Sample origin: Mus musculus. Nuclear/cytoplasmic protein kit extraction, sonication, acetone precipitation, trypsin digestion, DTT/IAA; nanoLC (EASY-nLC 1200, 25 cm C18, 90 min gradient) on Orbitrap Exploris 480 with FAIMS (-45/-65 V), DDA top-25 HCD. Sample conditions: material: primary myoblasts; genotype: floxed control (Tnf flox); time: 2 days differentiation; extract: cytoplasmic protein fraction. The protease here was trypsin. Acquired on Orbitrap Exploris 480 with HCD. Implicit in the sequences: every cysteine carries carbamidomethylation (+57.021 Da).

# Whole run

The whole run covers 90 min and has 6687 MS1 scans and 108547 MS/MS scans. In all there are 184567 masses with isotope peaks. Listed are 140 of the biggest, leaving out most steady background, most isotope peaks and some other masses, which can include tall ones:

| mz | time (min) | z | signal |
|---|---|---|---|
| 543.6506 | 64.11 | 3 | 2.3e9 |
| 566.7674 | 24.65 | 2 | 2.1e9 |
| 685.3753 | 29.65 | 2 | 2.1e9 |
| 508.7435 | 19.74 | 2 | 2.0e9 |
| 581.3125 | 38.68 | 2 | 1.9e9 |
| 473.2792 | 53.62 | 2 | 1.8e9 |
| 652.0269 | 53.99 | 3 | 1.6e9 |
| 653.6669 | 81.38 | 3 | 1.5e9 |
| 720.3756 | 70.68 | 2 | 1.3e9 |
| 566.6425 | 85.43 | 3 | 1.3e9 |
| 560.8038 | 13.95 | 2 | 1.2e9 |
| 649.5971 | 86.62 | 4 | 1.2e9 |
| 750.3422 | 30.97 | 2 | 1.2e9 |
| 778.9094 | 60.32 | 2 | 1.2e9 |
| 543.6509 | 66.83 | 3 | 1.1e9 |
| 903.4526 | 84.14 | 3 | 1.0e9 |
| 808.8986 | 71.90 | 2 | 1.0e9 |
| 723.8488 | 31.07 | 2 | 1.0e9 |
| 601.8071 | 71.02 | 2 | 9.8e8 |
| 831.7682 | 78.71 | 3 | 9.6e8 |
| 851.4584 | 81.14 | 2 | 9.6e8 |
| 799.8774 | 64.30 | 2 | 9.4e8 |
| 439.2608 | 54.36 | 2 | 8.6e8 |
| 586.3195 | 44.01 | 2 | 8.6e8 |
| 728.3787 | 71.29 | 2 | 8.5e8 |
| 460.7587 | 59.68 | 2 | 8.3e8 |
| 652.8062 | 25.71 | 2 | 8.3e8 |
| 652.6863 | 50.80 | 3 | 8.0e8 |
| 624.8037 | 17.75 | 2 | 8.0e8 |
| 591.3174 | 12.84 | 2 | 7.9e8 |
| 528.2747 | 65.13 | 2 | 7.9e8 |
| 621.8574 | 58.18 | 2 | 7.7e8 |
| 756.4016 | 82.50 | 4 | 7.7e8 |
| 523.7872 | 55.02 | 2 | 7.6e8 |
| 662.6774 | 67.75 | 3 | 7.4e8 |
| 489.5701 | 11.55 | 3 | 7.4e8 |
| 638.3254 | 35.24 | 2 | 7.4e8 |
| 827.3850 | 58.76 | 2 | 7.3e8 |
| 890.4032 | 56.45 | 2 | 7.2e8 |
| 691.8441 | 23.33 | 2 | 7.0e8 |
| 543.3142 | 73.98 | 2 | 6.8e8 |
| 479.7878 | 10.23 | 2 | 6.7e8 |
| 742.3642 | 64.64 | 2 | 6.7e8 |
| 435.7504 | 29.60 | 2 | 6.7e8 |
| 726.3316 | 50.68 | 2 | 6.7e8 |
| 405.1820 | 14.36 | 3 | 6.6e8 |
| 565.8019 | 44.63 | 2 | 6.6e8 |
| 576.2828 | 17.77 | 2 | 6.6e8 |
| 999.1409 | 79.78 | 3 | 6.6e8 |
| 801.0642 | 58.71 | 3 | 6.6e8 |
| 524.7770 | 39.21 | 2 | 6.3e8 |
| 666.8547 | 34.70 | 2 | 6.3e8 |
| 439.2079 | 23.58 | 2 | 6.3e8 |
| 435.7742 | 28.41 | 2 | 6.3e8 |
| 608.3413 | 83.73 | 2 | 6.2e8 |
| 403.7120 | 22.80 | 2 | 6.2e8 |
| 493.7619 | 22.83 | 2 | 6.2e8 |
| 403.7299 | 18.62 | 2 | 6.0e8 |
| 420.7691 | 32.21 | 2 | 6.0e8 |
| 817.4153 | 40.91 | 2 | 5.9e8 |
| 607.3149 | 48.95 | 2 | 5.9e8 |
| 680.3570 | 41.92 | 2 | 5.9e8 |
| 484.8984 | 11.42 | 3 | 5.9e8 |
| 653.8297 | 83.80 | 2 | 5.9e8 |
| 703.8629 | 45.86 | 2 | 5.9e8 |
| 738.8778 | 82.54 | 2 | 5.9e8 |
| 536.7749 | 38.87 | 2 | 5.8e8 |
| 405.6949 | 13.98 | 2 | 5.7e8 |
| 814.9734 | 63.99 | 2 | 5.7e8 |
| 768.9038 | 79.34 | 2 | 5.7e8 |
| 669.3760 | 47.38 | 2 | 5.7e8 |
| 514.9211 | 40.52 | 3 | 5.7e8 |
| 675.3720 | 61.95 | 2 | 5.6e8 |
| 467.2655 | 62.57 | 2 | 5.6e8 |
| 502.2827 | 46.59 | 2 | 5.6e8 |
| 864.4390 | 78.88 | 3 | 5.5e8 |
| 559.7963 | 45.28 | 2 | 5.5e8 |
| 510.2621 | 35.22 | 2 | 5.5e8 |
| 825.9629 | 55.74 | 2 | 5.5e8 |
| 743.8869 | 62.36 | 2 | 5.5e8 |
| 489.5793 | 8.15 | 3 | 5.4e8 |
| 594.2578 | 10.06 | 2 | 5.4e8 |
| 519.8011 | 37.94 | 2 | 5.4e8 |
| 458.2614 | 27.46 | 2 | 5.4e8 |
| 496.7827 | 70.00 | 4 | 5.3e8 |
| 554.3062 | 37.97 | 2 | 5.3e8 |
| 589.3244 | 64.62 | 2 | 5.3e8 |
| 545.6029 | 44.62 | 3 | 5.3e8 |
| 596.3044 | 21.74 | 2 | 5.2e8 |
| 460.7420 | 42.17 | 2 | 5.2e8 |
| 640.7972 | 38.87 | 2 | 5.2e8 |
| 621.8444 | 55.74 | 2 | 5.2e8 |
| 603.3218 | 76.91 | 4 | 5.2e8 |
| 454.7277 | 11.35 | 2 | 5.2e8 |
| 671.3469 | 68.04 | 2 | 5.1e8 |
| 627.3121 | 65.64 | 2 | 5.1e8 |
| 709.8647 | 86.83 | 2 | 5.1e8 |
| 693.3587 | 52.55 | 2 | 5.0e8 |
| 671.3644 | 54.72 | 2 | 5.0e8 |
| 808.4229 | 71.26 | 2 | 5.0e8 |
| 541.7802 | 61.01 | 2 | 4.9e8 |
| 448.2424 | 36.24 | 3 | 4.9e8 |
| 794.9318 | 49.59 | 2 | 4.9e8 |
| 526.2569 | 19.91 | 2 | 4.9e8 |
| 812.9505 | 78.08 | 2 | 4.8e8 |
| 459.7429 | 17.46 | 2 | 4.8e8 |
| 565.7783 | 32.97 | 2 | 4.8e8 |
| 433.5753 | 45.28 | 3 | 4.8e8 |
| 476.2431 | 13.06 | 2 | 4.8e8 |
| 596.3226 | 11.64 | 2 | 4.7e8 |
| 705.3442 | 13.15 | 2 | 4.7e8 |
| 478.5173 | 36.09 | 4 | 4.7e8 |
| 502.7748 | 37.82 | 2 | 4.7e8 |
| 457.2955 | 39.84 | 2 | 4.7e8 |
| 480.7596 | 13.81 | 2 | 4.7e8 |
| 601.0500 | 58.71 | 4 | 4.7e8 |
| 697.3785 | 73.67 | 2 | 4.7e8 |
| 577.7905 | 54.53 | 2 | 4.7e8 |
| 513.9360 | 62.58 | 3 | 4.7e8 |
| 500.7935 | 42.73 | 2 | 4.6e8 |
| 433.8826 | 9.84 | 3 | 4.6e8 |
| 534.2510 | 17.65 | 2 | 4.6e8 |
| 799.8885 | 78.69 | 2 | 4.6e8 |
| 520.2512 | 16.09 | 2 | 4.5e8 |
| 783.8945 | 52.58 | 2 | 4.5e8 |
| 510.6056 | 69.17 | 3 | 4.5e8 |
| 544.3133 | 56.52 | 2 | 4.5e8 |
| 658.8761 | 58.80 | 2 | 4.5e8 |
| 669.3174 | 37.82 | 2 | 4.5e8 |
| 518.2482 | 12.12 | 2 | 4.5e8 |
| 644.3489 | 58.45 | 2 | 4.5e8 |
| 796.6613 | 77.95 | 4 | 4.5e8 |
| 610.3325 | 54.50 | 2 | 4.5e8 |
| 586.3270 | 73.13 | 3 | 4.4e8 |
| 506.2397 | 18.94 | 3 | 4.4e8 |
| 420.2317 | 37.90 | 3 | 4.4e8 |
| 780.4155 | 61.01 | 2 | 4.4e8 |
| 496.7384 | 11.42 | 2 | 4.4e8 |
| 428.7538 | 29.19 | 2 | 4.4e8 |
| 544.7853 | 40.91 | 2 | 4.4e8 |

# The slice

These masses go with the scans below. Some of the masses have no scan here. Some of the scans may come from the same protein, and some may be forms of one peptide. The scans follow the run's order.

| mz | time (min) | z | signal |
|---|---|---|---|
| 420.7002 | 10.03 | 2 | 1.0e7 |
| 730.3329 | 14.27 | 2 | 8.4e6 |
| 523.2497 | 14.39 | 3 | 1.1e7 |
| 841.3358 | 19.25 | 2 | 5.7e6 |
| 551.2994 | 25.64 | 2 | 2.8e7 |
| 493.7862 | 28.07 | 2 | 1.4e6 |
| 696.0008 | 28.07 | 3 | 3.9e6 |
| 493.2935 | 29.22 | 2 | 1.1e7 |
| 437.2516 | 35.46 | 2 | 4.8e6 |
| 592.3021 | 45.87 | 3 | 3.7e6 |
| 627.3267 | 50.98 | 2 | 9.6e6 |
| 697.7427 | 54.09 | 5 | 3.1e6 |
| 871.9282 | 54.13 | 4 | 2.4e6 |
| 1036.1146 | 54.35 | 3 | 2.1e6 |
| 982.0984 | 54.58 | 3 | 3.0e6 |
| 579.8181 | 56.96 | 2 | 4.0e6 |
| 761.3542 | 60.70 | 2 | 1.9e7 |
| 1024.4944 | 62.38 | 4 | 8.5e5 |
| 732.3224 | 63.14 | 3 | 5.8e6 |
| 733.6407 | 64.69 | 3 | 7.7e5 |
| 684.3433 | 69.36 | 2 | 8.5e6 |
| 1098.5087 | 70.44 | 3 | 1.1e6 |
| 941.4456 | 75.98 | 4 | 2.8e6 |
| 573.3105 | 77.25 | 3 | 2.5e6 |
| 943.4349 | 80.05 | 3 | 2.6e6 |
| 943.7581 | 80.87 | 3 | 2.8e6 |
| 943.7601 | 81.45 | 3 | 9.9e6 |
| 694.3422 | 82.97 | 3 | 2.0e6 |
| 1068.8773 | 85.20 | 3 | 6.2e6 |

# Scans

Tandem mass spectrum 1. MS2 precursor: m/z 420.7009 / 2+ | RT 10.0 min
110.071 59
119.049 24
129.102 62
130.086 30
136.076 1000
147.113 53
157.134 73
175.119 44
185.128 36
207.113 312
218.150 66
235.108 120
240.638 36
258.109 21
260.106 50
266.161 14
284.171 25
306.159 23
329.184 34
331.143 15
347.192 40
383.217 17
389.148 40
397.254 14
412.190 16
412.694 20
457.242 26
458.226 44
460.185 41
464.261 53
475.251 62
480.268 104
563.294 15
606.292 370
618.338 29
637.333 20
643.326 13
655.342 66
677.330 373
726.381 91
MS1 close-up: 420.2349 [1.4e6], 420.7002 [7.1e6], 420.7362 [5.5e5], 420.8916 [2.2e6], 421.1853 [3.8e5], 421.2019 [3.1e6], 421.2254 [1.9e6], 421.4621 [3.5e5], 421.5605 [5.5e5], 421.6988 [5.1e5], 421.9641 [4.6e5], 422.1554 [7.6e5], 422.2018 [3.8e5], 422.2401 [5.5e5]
Match: YAMQEAK
Match confidence: 0.99
Matched peaks:
ion	m/z
y1-H2O	129.102
y1-NH3	130.086
Imm-Y	136.076
y1	147.113
a2	207.113
y2	218.150
b2	235.108
internal-QE	258.109
internal-MQ	260.106
y3-H2O	329.184
internal-AMQ	331.143
y3	347.192
internal-MQE	389.148
parent-NH3^2	412.190
y4-H2O	457.242
y4-NH3	458.226
internal-AMQE	460.185
y4	475.251
y5	606.292
y6	677.330

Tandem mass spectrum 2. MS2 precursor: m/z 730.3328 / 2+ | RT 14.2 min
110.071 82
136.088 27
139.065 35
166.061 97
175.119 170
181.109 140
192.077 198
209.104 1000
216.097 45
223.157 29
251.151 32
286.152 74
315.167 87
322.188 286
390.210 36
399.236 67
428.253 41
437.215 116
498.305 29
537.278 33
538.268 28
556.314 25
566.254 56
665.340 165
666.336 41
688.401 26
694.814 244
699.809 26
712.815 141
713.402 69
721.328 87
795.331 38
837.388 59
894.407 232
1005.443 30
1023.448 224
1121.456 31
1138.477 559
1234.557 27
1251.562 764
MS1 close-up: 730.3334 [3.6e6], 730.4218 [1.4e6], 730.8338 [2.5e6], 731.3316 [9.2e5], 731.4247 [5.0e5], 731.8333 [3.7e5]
Match: AHLDEGGDQFTNR
Match confidence: 0.99
Matched peaks:
ion	m/z
Imm-H	110.071
y1	175.119
a2	181.109
b2	209.104
internal-TN	216.097
internal-HL-CO	223.157
internal-HL	251.151
b3	322.188
y3	390.210
b4	437.215
y4	537.278
b5	566.254
y5	665.340
y12^2	694.814
parent-H2O^2	721.328
b8	795.331
y7	837.388
y8	894.407
y9-H2O	1005.443
y9	1023.448
y10-NH3	1121.456
y10	1138.477
y11	1251.562

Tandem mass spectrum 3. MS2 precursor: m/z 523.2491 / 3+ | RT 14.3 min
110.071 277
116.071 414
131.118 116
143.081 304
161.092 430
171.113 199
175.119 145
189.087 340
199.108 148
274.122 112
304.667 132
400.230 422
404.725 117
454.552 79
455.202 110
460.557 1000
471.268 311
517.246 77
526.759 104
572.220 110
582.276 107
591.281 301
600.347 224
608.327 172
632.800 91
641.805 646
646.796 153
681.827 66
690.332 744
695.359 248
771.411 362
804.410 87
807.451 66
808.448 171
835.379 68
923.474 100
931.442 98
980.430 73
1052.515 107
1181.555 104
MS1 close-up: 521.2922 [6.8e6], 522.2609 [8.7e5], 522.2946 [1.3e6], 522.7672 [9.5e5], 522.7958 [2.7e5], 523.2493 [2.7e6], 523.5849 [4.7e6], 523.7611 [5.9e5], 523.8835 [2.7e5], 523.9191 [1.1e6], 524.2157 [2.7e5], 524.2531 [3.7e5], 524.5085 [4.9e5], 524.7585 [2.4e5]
Match: STPTEEDLSHAPQR
Match confidence: 0.99
Matched peaks:
ion	m/z
Imm-H	110.071
a2	161.092
internal-TP-CO	171.113
y1	175.119
b2	189.087
internal-TP	199.108
y5^2	304.667
y3	400.230
y7^2	404.725
y12^3	460.557
y4	471.268
parent-H2O^3	517.246
y9^2	526.759
internal-PTEED	572.220
y10-H2O^2	582.276
y10^2	591.281
y5	608.327
y11-H2O^2	632.800
y11^2	641.805
y12^2	690.332
y6	695.359
y7	808.448
y8	923.474
y9	1052.515
y10	1181.555

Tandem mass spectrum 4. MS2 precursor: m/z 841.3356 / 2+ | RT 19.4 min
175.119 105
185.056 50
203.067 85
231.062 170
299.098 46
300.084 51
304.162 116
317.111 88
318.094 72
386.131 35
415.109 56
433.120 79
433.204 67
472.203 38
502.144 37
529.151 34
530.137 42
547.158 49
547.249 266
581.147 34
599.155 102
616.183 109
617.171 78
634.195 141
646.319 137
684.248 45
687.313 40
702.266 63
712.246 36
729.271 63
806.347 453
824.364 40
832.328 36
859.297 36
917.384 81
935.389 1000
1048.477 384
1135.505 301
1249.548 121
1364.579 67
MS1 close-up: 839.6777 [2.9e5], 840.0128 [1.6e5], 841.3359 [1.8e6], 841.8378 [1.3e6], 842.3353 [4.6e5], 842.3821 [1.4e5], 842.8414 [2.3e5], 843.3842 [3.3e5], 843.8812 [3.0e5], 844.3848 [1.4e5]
Match: DDSDNSIECVNEER
Match confidence: 0.99
Matched peaks:
ion	m/z
y1	175.119
a2	203.067
b2	231.062
internal-SDN-H2O	299.098
b3-H2O	300.084
y2	304.162
internal-SDN	317.111
b3	318.094
b4-H2O	415.109
b4	433.120
y3	433.204
internal-VNEE	472.203
b5-H2O	529.151
b5-NH3	530.137
y4	547.249
b6-H2O	616.183
b6-NH3	617.171
b6	634.195
y5	646.319
b7-H2O	729.271
y6	806.347
parent-H2O^2	832.328
b8-NH3	859.297
y7-H2O	917.384
y7	935.389
y8	1048.477
y9	1135.505
y10	1249.548
y11	1364.579

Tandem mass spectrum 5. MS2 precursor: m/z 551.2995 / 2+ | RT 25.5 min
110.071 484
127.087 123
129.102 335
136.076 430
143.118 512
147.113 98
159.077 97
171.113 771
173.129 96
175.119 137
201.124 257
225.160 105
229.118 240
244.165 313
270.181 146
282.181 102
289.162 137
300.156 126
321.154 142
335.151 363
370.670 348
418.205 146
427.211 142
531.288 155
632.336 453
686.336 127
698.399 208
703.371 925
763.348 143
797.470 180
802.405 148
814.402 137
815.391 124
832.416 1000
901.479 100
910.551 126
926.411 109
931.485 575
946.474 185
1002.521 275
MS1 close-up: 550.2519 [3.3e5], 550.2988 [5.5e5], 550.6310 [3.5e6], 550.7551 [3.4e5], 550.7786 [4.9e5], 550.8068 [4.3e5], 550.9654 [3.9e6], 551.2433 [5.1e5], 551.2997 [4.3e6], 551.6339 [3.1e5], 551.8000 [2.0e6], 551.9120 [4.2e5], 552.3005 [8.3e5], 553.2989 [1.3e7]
Match: VAVEATLENR
Match confidence: 0.99
Matched peaks:
ion	m/z
a2	143.118
b2	171.113
y1	175.119
internal-VE-CO	201.124
internal-VE	229.118
b3	270.181
y2	289.162
internal-AVE	300.156
y3	418.205
y4	531.288
y5	632.336
y6	703.371
y7-H2O	814.402
y7-NH3	815.391
y7	832.416
y8	931.485
y9	1002.521

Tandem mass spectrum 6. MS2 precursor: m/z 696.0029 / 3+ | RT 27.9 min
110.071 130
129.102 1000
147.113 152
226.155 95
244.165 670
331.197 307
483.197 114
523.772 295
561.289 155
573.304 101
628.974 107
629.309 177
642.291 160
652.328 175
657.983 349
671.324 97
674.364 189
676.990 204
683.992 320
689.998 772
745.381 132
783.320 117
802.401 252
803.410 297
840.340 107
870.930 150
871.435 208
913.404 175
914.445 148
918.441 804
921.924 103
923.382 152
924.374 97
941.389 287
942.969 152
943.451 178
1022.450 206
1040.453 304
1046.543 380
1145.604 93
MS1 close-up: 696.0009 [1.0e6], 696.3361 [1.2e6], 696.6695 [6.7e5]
Match: GGSGSHNWGTVKDELTESPK
Match confidence: 0.99
Matched peaks:
ion	m/z
Imm-H	110.071
y1-H2O	129.102
y1	147.113
y2-H2O	226.155
y2	244.165
y3	331.197
b6	483.197
y9^2	523.772
y5	561.289
y10^2	573.304
y17^3	628.974
y17^3 13C	629.309
b13^2	642.291
y18^3	657.983
y6	674.364
y19^3	676.990
parent-H2O^3	689.998
y13^2	745.381
b8	783.320
y14^2	802.401
y7	803.410
b9	840.340
y15^2	870.930
y15^2 13C	871.435
b18-NH3^2	913.404
y16^2	914.445
y8	918.441
b18^2	921.924
b10-H2O	923.382
b10	941.389
y17^2	942.969
b11-H2O	1022.450
b11	1040.453
y9	1046.543
y10	1145.604

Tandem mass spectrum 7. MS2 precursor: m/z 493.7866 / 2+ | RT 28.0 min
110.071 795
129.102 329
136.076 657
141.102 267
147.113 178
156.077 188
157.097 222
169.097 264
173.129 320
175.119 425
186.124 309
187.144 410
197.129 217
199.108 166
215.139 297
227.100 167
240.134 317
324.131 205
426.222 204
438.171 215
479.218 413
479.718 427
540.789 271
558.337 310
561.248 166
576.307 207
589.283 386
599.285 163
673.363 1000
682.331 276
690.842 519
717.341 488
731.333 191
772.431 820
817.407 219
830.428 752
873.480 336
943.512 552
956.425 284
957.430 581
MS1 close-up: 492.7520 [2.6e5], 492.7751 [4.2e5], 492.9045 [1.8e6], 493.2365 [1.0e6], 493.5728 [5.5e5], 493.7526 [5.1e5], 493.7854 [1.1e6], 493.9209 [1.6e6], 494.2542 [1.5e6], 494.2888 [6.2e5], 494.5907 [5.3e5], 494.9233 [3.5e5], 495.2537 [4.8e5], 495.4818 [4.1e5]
Match: ITVN(+0.98)AALQR
Match confidence: 0.99
Matched peaks:
ion	m/z
y1	175.119
a2	187.144
b2-H2O	197.129
b2	215.139
y5	558.337
y6	673.363
y7	772.431
y8	873.480

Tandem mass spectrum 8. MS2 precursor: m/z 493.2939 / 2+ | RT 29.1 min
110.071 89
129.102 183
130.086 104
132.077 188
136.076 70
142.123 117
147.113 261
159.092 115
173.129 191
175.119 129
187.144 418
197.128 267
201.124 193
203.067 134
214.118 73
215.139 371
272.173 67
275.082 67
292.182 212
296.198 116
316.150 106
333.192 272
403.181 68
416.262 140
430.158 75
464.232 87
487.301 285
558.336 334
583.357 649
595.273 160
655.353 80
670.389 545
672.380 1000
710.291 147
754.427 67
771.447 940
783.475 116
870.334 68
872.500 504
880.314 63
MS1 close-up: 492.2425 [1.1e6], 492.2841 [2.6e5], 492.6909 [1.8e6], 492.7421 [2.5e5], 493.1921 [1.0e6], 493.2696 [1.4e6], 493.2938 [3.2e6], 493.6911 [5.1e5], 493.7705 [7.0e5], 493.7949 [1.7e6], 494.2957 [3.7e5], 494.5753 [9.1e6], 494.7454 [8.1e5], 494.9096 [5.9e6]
Relative to scan 7, this peptide measures about 0.99 Da lighter. Shared peaks include scan 7's b2, y1 and y5. Moved by the same mass: that scan's y6 to 672.380, y7 to 771.447, y8 to 872.500.
Match: ITVNAALQR
Match confidence: 0.99
Matched peaks:
ion	m/z
internal-TV-CO	173.129
y1	175.119
a2	187.144
b2-H2O	197.128
internal-TV	201.124
internal-VN	214.118
b2	215.139
b3-H2O	296.198
y3	416.262
y4	487.301
y5	558.336
y6-NH3	655.353
y6	672.380
y7-NH3	754.427
y7	771.447
y8	872.500
Probable second peptide in the scan: SDISPLTPR [z=2] - b2 203.067, y2 272.173, b3 316.150, b4 403.181, y5 583.357, y6 670.389, y7 783.475

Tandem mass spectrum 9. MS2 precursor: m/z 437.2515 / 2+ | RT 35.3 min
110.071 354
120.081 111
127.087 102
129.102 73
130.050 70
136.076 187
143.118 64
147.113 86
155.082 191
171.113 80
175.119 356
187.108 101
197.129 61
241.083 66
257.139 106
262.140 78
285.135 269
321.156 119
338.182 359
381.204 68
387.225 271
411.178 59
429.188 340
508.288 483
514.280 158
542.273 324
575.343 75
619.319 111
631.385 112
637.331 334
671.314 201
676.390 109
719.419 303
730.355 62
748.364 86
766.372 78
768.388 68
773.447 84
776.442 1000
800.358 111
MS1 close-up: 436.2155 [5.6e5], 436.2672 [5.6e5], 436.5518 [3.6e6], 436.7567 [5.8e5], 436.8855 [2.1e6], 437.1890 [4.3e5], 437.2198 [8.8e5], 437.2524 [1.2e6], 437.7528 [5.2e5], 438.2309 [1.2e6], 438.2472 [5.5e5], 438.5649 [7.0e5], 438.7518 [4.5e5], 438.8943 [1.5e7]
Match: PGGGALVFR
Match confidence: 0.50
Lower-ranked matches: none of these (confidence 0.50)
Matched peaks:
ion	m/z
Imm-F	120.081
a2	127.087
b2	155.082
y1	175.119
y7	719.419
y8	776.442

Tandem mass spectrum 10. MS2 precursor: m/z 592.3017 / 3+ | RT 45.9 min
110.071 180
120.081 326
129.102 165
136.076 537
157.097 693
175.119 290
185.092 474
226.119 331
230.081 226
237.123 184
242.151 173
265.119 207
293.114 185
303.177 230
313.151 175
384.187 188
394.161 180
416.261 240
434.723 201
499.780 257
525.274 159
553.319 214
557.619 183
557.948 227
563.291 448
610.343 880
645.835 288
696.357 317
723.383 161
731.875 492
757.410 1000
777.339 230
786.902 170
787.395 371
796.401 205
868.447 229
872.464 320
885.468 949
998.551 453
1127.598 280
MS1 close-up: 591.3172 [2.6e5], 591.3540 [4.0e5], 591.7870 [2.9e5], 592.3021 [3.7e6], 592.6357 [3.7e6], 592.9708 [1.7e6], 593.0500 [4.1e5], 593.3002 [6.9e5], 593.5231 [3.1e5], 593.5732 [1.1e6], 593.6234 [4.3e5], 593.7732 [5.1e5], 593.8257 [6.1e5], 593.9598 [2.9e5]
Match: SPQATYEIQFGHLQR
Match confidence: 0.99
Matched peaks:
ion	m/z
Imm-H	110.071
Imm-F	120.081
Imm-Y	136.076
a2	157.097
y1	175.119
b2	185.092
internal-PQ	226.119
internal-TY-CO	237.123
internal-IQ	242.151
internal-TY	265.119
internal-YE	293.114
y2	303.177
b3	313.151
b4	384.187
internal-TYE	394.161
y3	416.261
y7-NH3^2	434.723
y8^2	499.780
y4	553.319
y14^3	563.291
y5	610.343
y10^2	645.835
y11^2	696.357
y12^2	731.875
y6	757.410
b7	777.339
y13-H2O^2	786.902
y13-NH3^2	787.395
y7-NH3	868.447
y7	885.468
y8	998.551
y9	1127.598

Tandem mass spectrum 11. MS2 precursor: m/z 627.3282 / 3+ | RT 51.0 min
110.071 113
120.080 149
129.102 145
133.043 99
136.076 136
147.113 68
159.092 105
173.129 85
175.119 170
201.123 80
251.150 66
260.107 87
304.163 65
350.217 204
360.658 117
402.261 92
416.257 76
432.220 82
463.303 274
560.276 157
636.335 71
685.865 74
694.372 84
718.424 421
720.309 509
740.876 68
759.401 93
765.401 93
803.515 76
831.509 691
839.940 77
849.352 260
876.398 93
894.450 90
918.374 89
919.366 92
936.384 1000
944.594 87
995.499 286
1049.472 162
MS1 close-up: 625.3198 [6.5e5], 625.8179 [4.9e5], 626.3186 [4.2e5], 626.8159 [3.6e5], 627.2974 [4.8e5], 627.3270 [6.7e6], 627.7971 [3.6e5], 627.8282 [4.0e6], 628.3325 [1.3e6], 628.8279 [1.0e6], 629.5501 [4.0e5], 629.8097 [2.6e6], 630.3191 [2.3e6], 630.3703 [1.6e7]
Match: IVHLPTGIISECQQER
Match confidence: 0.99
Matched peaks:
ion	m/z
Imm-H	110.071
Imm-C(cam)	133.043
internal-IS-CO	173.129
y1	175.119
internal-IS	201.123
internal-HL	251.150
y2	304.163
b3	350.217
y5^2	360.658
b8^2	416.257
y3	432.220
b4	463.303
y4	560.276
b7	718.424
y5	720.309
a8	803.515
b8	831.509
y6	849.352
y7-H2O	918.374
y7-NH3	919.366
y7	936.384
b9	944.594
y8	1049.472

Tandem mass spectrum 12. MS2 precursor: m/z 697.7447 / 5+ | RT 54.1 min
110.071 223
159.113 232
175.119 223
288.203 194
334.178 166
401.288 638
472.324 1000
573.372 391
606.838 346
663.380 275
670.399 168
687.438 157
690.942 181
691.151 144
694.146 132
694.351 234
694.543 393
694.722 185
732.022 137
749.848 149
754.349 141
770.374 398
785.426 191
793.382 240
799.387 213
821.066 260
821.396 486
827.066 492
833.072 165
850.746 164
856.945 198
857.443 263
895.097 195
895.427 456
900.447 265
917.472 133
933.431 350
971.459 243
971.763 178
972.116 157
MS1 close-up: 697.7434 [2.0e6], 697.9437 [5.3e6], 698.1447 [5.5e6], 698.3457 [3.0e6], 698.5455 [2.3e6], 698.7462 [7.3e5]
Match: SVFLHHLQIHLGAGSDSHEQDSTADDNTALLR
Match confidence: 0.99
Matched peaks:
ion	m/z
Imm-H	110.071
a2	159.113
y1	175.119
y2	288.203
b3	334.178
y3	401.288
y4	472.324
y5	573.372
b10^2	606.838
b11^2	663.380
y6-NH3	670.399
parent-H2O^5	694.146
parent-H2O^5 13C	694.351
b20^3	732.022
b21^3	770.374
y7-NH3	785.426
b22^3	799.387
b23^3	833.072
b16^2	856.945
b16^2 13C	857.443
b25^3	895.097
b25^3 13C	895.427
y8	917.472
b26^3	933.431
b27^3	971.459

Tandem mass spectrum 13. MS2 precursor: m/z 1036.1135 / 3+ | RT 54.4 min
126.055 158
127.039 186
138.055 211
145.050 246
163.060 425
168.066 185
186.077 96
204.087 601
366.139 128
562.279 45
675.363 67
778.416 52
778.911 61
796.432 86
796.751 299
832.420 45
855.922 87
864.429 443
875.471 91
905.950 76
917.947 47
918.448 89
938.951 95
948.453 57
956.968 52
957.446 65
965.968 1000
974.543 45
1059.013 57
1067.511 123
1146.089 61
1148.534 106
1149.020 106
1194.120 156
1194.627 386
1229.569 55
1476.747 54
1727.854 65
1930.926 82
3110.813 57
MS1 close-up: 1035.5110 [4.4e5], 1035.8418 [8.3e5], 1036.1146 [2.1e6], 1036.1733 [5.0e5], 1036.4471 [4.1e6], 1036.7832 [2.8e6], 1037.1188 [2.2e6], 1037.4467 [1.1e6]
Match: N(+1378.48)HSNSDVVSIICNLR
Match confidence: 0.90
Matched peaks:
ion	m/z
HexNAc fragment oxonium	138.055
HexNAc-2H2O oxonium	168.066
HexNAc-H2O oxonium	186.077
HexNAc oxonium	204.087
HexHexNAc oxonium	366.139
y4	562.279
y5	675.363
Y0^2	864.429
y7	875.471
Y1^2	965.968
y8	974.543
Y2^2	1067.511
Y3^2	1148.534
Y4^2	1229.569
y13	1476.747
Y0	1727.854
Y1	1930.926

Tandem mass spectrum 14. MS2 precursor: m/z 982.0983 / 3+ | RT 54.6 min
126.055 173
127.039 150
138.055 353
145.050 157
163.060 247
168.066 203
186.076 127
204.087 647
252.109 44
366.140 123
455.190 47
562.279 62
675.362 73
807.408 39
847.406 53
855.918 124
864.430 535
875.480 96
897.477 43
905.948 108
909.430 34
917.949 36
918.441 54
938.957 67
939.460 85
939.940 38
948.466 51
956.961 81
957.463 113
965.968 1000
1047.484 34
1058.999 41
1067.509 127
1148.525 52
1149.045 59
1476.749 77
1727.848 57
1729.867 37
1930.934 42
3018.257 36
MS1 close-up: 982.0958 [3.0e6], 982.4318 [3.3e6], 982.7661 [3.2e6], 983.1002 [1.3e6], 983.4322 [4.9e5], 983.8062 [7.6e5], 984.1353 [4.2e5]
Match: N(+1216.42)HSNSDVVSIICNLR
Match confidence: 0.90
Matched peaks:
ion	m/z
HexNAc fragment oxonium	138.055
HexNAc-2H2O oxonium	168.066
HexNAc-H2O oxonium	186.076
HexNAc oxonium	204.087
b2	252.109
HexHexNAc oxonium	366.140
y4	562.279
y5	675.362
y14^2	807.408
Y0^2	864.430
y7	875.480
Y1^2	965.968
Y2^2	1067.509
Y3^2	1148.525
y13	1476.749
Y0	1727.848
Y1	1930.934

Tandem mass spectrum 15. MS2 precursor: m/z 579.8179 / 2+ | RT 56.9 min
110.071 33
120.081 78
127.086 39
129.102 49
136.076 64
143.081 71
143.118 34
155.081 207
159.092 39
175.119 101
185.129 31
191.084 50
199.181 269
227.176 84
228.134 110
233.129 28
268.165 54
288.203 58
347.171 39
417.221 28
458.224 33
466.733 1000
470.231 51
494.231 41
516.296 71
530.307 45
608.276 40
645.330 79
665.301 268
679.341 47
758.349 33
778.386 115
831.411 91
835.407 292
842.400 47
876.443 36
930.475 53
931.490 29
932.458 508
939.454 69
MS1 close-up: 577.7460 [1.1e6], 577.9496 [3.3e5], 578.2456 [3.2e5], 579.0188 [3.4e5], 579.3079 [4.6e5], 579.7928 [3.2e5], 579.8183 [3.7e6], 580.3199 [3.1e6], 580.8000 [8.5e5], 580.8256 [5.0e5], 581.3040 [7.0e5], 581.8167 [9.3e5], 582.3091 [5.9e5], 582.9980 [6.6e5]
Match: IIPGIGNFGDR
Match confidence: 0.99
Matched peaks:
ion	m/z
Imm-F	120.081
internal-PG-CO	127.086
internal-PG	155.081
y1	175.119
a2	199.181
b2	227.176
internal-IPG	268.165
y3	347.171
y9-NH3^2	458.224
y9^2	466.733
y4	494.231
y5	608.276
y6	665.301
y7	778.386
y8	835.407
y9	932.458
Probable second peptide in the scan: LNVWDIGGQR [z=2] - b2 228.134, y4 417.221, y5 530.307, y6 645.330, y7 831.411, y8 930.475

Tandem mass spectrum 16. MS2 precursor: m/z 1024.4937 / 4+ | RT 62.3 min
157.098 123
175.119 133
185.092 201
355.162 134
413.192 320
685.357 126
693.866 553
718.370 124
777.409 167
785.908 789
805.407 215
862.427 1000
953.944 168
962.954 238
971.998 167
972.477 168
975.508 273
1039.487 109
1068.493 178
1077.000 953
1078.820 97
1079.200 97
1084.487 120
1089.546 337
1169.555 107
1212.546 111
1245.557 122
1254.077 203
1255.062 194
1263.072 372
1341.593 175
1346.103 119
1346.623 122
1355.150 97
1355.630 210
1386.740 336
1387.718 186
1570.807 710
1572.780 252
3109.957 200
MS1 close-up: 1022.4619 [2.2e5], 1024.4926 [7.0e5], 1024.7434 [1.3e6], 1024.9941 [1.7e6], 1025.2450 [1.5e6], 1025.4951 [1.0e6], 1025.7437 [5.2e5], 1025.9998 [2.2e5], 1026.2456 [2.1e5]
Match: FQHPNTDMLQEKPSSPSPMPSSTPSPSLNLGSTEEAIR
Match confidence: 0.90
Matched peaks:
ion	m/z
internal-PS-CO	157.098
y1	175.119
internal-PS	185.092
b3	413.192
y13-NH3^2	685.357
y13^2	693.866
y6	718.370
y15^2	785.908
y7	805.407
y8	862.427
b17-H2O^2	953.944
b17^2	962.954
y19^2	971.998
y9	975.508
b19-NH3^2	1068.493
b19^2	1077.000
b9	1084.487
y10	1089.546
y23-NH3^2	1169.555
b10	1212.546
b23-H2O^2	1254.077
b23^2	1263.072
b11	1341.593
b25-H2O^2	1346.103
b25-NH3^2	1346.623
y13	1386.740
y15	1570.807

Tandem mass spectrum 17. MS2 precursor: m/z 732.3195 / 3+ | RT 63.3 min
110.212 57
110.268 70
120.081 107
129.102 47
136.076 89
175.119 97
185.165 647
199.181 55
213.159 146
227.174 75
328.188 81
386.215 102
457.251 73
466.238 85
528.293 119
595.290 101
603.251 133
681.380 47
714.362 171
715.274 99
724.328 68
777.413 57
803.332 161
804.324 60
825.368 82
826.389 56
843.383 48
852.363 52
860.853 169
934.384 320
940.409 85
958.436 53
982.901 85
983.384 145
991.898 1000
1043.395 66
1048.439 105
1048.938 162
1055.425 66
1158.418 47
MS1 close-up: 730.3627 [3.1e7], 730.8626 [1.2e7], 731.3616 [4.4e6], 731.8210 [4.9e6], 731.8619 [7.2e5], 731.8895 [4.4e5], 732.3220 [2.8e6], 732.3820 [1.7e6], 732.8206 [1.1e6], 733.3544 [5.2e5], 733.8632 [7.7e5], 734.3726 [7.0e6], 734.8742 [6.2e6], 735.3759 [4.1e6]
Match: VIDFDENTALDDTEEGSFR with a sodium ion in place of a proton (+21.982 Da); the site is not settled
Match confidence: 0.90
Matched peaks:
ion	m/z
Imm-F	120.081
y1	175.119
a2	185.165
b2	213.159
b3	328.188
b4-H2O	457.251
y4	466.238
y5	595.290
y6	724.328
y14^2	803.332
y7	825.368
y15^2	860.853
y16^2	934.384
y8	940.409
y17-H2O^2	982.901
y17-NH3^2	983.384
y17^2	991.898
y18^2	1048.439
y18^2 13C	1048.938
y9	1055.425

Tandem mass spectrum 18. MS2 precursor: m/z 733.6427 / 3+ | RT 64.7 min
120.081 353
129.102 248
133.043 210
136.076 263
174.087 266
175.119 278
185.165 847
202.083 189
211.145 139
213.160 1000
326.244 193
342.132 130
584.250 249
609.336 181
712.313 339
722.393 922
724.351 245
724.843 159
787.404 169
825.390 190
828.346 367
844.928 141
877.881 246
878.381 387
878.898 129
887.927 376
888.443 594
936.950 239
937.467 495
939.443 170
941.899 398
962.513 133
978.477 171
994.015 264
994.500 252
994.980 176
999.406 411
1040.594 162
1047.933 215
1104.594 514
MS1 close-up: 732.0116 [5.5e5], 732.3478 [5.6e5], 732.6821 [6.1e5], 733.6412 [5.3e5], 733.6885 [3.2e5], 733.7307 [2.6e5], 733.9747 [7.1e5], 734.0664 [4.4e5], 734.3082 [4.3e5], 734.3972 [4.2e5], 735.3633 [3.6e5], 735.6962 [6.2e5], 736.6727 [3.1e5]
Match: NSDGAVTWDEYNIQMYDR, carrying a sodium ion in place of a proton (+21.982 Da) at an undetermined site
Match confidence: 0.90
Matched peaks:
ion	m/z
Imm-Y	136.076
a2	174.087
y1	175.119
b2	202.083
y4	584.250
y5	712.313
y6	825.390
y12^2	828.346
y13^2	877.881
y13^2 13C	878.381
y7	939.443
y15^2	941.899
y16^2	999.406

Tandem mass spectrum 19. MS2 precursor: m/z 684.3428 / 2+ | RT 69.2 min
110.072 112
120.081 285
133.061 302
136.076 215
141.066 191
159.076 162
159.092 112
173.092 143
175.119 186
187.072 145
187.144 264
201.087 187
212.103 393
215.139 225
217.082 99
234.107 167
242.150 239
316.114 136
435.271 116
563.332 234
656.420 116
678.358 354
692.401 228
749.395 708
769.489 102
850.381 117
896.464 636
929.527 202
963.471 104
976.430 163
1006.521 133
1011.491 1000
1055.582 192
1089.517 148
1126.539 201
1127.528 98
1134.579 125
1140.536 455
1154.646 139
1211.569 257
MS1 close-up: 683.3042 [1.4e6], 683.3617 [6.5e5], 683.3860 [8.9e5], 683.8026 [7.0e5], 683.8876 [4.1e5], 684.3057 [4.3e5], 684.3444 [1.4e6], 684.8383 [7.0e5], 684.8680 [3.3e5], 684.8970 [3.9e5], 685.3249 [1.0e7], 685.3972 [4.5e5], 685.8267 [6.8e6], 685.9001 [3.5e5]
Match: GAIYIFHGFQTN
Match confidence: 0.99
Matched peaks:
ion	m/z
Imm-H	110.072
Imm-F	120.081
y1	133.061
Imm-Y	136.076
y2-NH3	217.082
y2	234.107
b3	242.150
y7	850.381
y8	963.471
b9	1006.521
y9	1126.539
b10	1134.579

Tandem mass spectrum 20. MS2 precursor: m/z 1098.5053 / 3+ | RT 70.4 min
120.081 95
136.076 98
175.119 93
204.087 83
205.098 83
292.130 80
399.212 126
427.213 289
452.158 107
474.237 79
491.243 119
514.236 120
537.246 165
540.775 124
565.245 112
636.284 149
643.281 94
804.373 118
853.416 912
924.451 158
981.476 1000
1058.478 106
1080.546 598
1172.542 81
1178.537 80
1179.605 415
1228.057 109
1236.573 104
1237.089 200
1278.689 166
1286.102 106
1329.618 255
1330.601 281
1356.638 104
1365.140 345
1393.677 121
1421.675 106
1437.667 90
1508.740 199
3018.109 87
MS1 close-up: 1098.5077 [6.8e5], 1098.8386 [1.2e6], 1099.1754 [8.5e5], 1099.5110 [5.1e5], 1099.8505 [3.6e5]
Match: FGSCIASVQDLNQDSYN(+0.98)DVVVGAPLEDSHR
Match confidence: 0.90
Matched peaks:
ion	m/z
Imm-F	120.081
Imm-Y	136.076
y1	175.119
b2	205.098
b3	292.130
y3	399.212
y7^2	427.213
b4	452.158
y9^2	491.243
y4	514.236
y10^2	540.775
b5	565.245
b6	636.284
y5	643.281
b8-H2O	804.373
y7	853.416
y8	924.451
y9	981.476
y19^2	1058.478
y10	1080.546
y21^2	1172.542
y11	1179.605
y22-NH3^2	1228.057
y22^2	1236.573
y12	1278.689
y23^2	1286.102
y24^2	1329.618
y25-NH3^2	1356.638
y25^2	1365.140
y26^2	1421.675
y14	1508.740

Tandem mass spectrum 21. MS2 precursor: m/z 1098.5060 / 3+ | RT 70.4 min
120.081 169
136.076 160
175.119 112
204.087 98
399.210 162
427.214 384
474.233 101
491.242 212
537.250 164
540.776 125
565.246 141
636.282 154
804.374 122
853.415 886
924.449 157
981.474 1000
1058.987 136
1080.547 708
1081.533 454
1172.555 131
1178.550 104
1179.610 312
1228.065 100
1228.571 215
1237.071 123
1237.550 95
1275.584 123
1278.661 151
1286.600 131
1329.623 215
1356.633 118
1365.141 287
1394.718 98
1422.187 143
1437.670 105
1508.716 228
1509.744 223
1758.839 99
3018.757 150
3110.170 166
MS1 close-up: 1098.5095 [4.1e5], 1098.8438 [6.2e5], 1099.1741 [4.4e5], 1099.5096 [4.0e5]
The same precursor as scan 20 and at about the same time. The peaks in common include scan 20's y10, y10^2, y11, y12, y14, y21^2, y24^2 and y25^2.
Match: FGSCIASVQDLNQDSYN(+0.98)DVVVGAPLEDSHR
Match confidence: 0.85
Lower-ranked matches: none of these (confidence 0.15)
Matched peaks:
ion	m/z
Imm-F	120.081
Imm-Y	136.076
y1	175.119
y3	399.210
y7^2	427.214
y9^2	491.242
a5	537.250
y10^2	540.776
b5	565.246
b6	636.282
b8-H2O	804.374
y7	853.415
y8	924.449
y9	981.474
y10	1080.547
y21^2	1172.555
b11	1178.550
y11	1179.610
y22-NH3^2	1228.065
y22-NH3^2 13C	1228.571
b12-NH3	1275.584
y12	1278.661
y24^2	1329.623
y25-NH3^2	1356.633
y25^2	1365.141
y14	1508.716
y16	1758.839

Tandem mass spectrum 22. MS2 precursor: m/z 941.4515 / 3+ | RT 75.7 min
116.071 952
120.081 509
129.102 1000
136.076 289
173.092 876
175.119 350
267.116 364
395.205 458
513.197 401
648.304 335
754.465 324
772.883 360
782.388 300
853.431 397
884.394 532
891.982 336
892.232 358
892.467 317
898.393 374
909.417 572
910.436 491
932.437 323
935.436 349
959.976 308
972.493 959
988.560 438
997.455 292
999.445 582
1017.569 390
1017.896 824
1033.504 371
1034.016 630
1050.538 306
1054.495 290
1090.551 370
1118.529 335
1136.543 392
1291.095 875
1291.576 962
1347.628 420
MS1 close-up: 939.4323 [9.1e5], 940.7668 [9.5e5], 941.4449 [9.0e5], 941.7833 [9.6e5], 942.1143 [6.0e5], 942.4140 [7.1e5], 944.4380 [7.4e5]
Match: KLSEEEILENQDLFLTSEATDYGR with a sodium ion in place of a proton (+21.982 Da) (unlocalised)
Match confidence: 0.40
Lower-ranked matches: none of these (confidence 0.60)
Matched peaks:
ion	m/z
Imm-F	120.081
Imm-Y	136.076
y1	175.119
y3	395.205
b13^2	782.388
y8	898.393
parent-H2O^3	935.436
y17^2	997.455
y9	999.445
y19^2	1118.529
y22^2	1291.095
y23^2	1347.628

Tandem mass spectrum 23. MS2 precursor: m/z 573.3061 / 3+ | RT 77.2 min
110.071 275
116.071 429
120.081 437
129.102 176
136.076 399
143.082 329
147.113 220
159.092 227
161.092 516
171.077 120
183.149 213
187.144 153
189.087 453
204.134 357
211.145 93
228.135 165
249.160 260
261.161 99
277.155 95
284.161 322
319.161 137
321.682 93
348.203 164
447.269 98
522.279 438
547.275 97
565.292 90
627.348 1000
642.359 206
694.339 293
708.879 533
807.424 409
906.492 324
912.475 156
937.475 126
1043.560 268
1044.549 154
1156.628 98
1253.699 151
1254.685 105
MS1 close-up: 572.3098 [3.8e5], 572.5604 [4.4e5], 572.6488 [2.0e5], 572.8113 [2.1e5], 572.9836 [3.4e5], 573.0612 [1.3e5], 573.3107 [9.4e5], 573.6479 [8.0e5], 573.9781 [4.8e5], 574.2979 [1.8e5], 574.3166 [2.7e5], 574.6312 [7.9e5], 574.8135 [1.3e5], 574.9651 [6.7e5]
Match: VQNLGFFPIHGVMMK
Match confidence: 0.90
Matched peaks:
ion	m/z
Imm-H	110.071
Imm-F	120.081
y1-H2O	129.102
y1	147.113
b2	228.135
y5	565.292
y8	912.475

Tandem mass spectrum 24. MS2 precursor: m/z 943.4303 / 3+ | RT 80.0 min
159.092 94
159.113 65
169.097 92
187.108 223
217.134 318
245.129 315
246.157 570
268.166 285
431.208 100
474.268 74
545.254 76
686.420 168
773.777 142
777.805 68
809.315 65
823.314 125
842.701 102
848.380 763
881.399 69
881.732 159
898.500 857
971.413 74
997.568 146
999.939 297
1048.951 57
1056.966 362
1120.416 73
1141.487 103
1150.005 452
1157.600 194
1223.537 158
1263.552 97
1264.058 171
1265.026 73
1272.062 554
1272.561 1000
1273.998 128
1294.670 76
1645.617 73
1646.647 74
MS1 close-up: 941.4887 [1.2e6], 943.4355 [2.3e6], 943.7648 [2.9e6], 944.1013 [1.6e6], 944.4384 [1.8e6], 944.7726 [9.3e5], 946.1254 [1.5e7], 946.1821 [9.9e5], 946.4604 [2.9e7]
Match: VSVPFWNGCNEDEHCVPDLVLDAR
Match confidence: 0.99
Matched peaks:
ion	m/z
Imm-W	159.092
a2	159.113
b2-H2O	169.097
b2	187.108
internal-PF-CO	217.134
internal-PF	245.129
y2	246.157
b3-H2O	268.166
internal-PFW	431.208
y4	474.268
internal-PFWN	545.254
y6	686.420
y21^3	848.380
y22^3	881.399
y22^3 13C	881.732
y8	898.500
y9	997.568
y17^2	999.939
y18^2	1056.966
y19-NH3^2	1141.487
y19^2	1150.005
y10	1157.600
y20^2	1223.537
y21-NH3^2	1263.552
y21-NH3^2 13C	1264.058
y21^2	1272.062
b11-H2O	1272.561
y11	1294.670

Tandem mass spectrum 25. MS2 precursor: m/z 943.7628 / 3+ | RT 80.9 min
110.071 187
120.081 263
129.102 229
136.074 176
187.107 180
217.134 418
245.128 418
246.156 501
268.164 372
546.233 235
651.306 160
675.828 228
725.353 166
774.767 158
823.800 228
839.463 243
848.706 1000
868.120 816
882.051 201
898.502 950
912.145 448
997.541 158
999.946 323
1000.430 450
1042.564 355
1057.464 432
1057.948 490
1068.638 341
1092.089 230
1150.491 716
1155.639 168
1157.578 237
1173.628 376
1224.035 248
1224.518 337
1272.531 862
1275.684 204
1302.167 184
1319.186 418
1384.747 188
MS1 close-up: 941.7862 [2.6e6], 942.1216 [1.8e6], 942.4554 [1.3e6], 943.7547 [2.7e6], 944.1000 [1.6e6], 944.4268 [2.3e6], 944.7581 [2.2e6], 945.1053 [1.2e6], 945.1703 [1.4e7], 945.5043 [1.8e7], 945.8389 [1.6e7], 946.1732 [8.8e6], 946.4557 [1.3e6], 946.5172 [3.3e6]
Match: VSVPFWN(+0.98)GCNEDEHCVPDLVLDAR
Match confidence: 0.45
Lower-ranked matches: VSVPFWNGCN(+0.98)EDEHCVPDLVLDAR (confidence 0.40); none of these (confidence 0.15)
Matched peaks under the best match:
ion	m/z
Imm-H	110.071
Imm-F	120.081
b2	187.107
y2	246.156
b3-H2O	268.164
internal-PFWN(+0.98)	546.233
y21^3	848.706
y8	898.502
y17^2	999.946
y18^2	1057.464
y19^2	1150.491
y10	1157.578
y20^2	1224.035
y21^2	1272.531

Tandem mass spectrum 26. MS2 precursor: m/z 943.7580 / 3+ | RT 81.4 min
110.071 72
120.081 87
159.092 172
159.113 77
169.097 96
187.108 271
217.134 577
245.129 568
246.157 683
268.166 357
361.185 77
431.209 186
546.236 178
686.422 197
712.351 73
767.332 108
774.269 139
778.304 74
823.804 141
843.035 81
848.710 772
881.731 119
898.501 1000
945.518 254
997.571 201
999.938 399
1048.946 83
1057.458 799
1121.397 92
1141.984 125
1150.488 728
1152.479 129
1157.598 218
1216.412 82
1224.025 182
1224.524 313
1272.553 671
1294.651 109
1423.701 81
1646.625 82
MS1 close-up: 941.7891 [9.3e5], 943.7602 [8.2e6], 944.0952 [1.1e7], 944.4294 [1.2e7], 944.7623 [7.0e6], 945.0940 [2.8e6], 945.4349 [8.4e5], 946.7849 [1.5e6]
Relative to scan 24, this peptide measures about 0.98 Da heavier. Shared peaks include that scan's b2, y2, y6, y8, y9, y10, y11 and y17^2. Shifted by that mass, divided by the ion's charge: that scan's y18^2 to 1057.458, y19^2 to 1150.488, y20^2 to 1224.025, y21^2 to 1272.553, y22^3 to 881.731.
Match: VSVPFWN(+0.98)GCNEDEHCVPDLVLDAR
Match confidence: 0.98
Matched peaks:
ion	m/z
Imm-H	110.071
Imm-F	120.081
Imm-W	159.092
a2	159.113
b2-H2O	169.097
b2	187.108
internal-PF-CO	217.134
internal-PF	245.129
y2	246.157
b3-H2O	268.166
y3	361.185
internal-PFW	431.209
internal-PFWN(+0.98)	546.236
y6	686.422
y12^2	712.351
y22^3	881.731
y8	898.501
y9	997.571
y17^2	999.938
y18-NH3^2	1048.946
y18^2	1057.458
y19-NH3^2	1141.984
y19^2	1150.488
y10	1157.598
y20^2	1224.025
y20^2 13C	1224.524
y21^2	1272.553
y11	1294.651
y12	1423.701

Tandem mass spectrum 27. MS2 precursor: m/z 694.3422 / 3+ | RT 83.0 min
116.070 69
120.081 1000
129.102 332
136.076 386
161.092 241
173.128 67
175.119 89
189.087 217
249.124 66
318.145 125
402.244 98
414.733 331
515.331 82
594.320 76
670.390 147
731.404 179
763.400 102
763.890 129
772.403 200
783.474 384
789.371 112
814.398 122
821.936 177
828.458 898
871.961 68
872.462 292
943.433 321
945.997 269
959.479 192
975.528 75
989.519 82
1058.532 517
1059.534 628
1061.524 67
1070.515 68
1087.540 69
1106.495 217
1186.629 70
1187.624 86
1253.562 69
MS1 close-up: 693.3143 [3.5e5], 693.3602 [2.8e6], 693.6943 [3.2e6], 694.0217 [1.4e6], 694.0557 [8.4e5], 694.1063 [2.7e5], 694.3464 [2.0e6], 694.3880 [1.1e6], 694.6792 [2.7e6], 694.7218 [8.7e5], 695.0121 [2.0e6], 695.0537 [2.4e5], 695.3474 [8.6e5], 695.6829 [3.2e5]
Match: WHFETLEYFPSELGGLR
Match confidence: 0.99
Matched peaks:
ion	m/z
Imm-F	120.081
Imm-Y	136.076
y1	175.119
y4	402.244
y8^2	414.733
y5	515.331
y7	731.404
y8	828.458
b7	943.433
y9	975.528
b8	1106.495
b9	1253.562

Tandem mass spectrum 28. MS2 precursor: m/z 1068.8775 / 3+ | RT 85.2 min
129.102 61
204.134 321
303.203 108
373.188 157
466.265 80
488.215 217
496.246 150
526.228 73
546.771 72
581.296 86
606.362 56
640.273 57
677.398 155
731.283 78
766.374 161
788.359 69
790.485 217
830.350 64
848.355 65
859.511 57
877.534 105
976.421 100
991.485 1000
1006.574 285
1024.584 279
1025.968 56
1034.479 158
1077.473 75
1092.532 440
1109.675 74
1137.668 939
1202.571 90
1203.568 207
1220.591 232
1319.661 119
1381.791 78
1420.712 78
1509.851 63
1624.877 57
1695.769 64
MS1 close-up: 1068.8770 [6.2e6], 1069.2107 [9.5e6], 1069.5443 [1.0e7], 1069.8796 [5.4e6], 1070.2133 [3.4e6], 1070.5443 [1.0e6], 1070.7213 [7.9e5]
Match: LLIEHALSFLPFQDCTVQTPQGQDYVGK
Match confidence: 0.99
Matched peaks:
ion	m/z
y1-H2O	129.102
y2	204.134
y3	303.203
internal-PFQ	373.188
y4	466.265
internal-PFQD	488.215
y9^2	496.246
internal-PQGQD	526.228
y10^2	546.771
y5	581.296
b5	606.362
b6	677.398
y7	766.374
b7	790.485
b8-H2O	859.511
y9	991.485
b9-H2O	1006.574
b9	1024.584
y18-NH3^2	1025.968
y18^2	1034.479
y10	1092.532
a10	1109.675
b10	1137.668
y11-H2O	1202.571
y11-NH3	1203.568
y11	1220.591
y12	1319.661
b12	1381.791
y13	1420.712
b13	1509.851
b14	1624.877
y15	1695.769

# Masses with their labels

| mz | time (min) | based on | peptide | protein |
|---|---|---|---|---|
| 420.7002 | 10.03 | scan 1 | YAMQEAK | Rcn2 |
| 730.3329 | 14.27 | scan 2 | AHLDEGGDQFTNR | Itga11 |
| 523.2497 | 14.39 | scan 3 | STPTEEDLSHAPQR | Itga11 |
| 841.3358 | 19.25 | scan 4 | DDSDNSIECVNEER | Itga11 |
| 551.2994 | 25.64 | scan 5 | VAVEATLENR | Itga11 |
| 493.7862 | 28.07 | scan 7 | ITVN(+0.98)AALQR | Itga11 |
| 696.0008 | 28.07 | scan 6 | GGSGSHNWGTVKDELTESPK | Serbp1 |
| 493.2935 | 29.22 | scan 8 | ITVNAALQR | Itga11 |
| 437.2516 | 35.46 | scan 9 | PGGGALVFR (only a guess) | Galk2, if the peptide is right |
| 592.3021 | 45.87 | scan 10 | SPQATYEIQFGHLQR | Man2c1 |
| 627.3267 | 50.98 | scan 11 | IVHLPTGIISECQQER | Mtrf1l |
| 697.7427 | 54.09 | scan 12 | SVFLHHLQIHLGAGSDSHEQDSTADDNTALLR | Itga11 |
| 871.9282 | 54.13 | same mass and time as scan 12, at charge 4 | SVFLHHLQIHLGAGSDSHEQDSTADDNTALLR | Itga11 |
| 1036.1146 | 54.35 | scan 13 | N(+1378.48)HSNSDVVSIICNLR | Itga11 |
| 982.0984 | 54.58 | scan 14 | N(+1216.42)HSNSDVVSIICNLR | Itga11 |
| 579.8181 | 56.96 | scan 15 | IIPGIGNFGDR | Uckl1 |
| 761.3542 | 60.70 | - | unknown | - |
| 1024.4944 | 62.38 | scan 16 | FQHPNTDMLQEKPSSPSPMPSSTPSPSLNLGSTEEAIR | Cavin2 |
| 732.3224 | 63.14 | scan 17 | VIDFDENTALDDTEEGSFR and a sodium ion in place of a proton (+21.982 Da), position not fixed by the fragments | Rcn2 |
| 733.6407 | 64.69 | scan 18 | NSDGAVTWDEYNIQMYDR, carrying a sodium ion in place of a proton (+21.982 Da) at an undetermined site | Rcn2 |
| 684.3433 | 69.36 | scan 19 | GAIYIFHGFQTN | Itga11 |
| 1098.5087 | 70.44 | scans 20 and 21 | FGSCIASVQDLNQDSYN(+0.98)DVVVGAPLEDSHR | Itga11 |
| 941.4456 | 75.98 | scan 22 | KLSEEEILENQDLFLTSEATDYGR + a sodium ion in place of a proton (+21.982 Da) (site open) (only a guess) | Rcn2, if the peptide is right |
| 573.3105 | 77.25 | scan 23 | VQNLGFFPIHGVMMK | Itga11 |
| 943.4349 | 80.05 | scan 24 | VSVPFWNGCNEDEHCVPDLVLDAR | Itga11 |
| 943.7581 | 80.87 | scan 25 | VSVPFWN(+0.98)GCNEDEHCVPDLVLDAR (site uncertain) | Itga11 |
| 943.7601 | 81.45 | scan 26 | VSVPFWN(+0.98)GCNEDEHCVPDLVLDAR | Itga11 |
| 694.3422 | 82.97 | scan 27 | WHFETLEYFPSELGGLR | Mtrf1l |
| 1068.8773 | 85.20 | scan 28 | LLIEHALSFLPFQDCTVQTPQGQDYVGK | Uckl1 |

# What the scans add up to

- Scans 1, 17 and 18: 3 peptides of Reticulocalbin-2 (Rcn2, Q8BP92). These scans cover residues 100-106 and 115-151 of its 320 residues. Scan 22 may belong here too.
- Scans 2, 3, 4, 5, 7, 8, 12, 13, 14, 19, 20, 21, 23, 24, 25 and 26: 11 peptides of Integrin alpha-11 (Itga11, P61622). These scans cover residues 542-583, 706-718, 773-796, 838-847, 873-886, 917-948, 992-1006, 1045-1073 and 1103-1111 of its 1188 residues.
- Scans 11 and 27: 2 peptides of Peptide chain release factor 1-like, mitochondrial (Mtrf1l, Q8BJU9). These scans cover residues 155-171 and 256-271 of its 373 residues.
- Scans 15 and 28: 2 peptides of Uridine-cytidine kinase-like 1 (Uckl1, Q91YL3). These scans cover residues 360-387 and 518-528 of its 548 residues.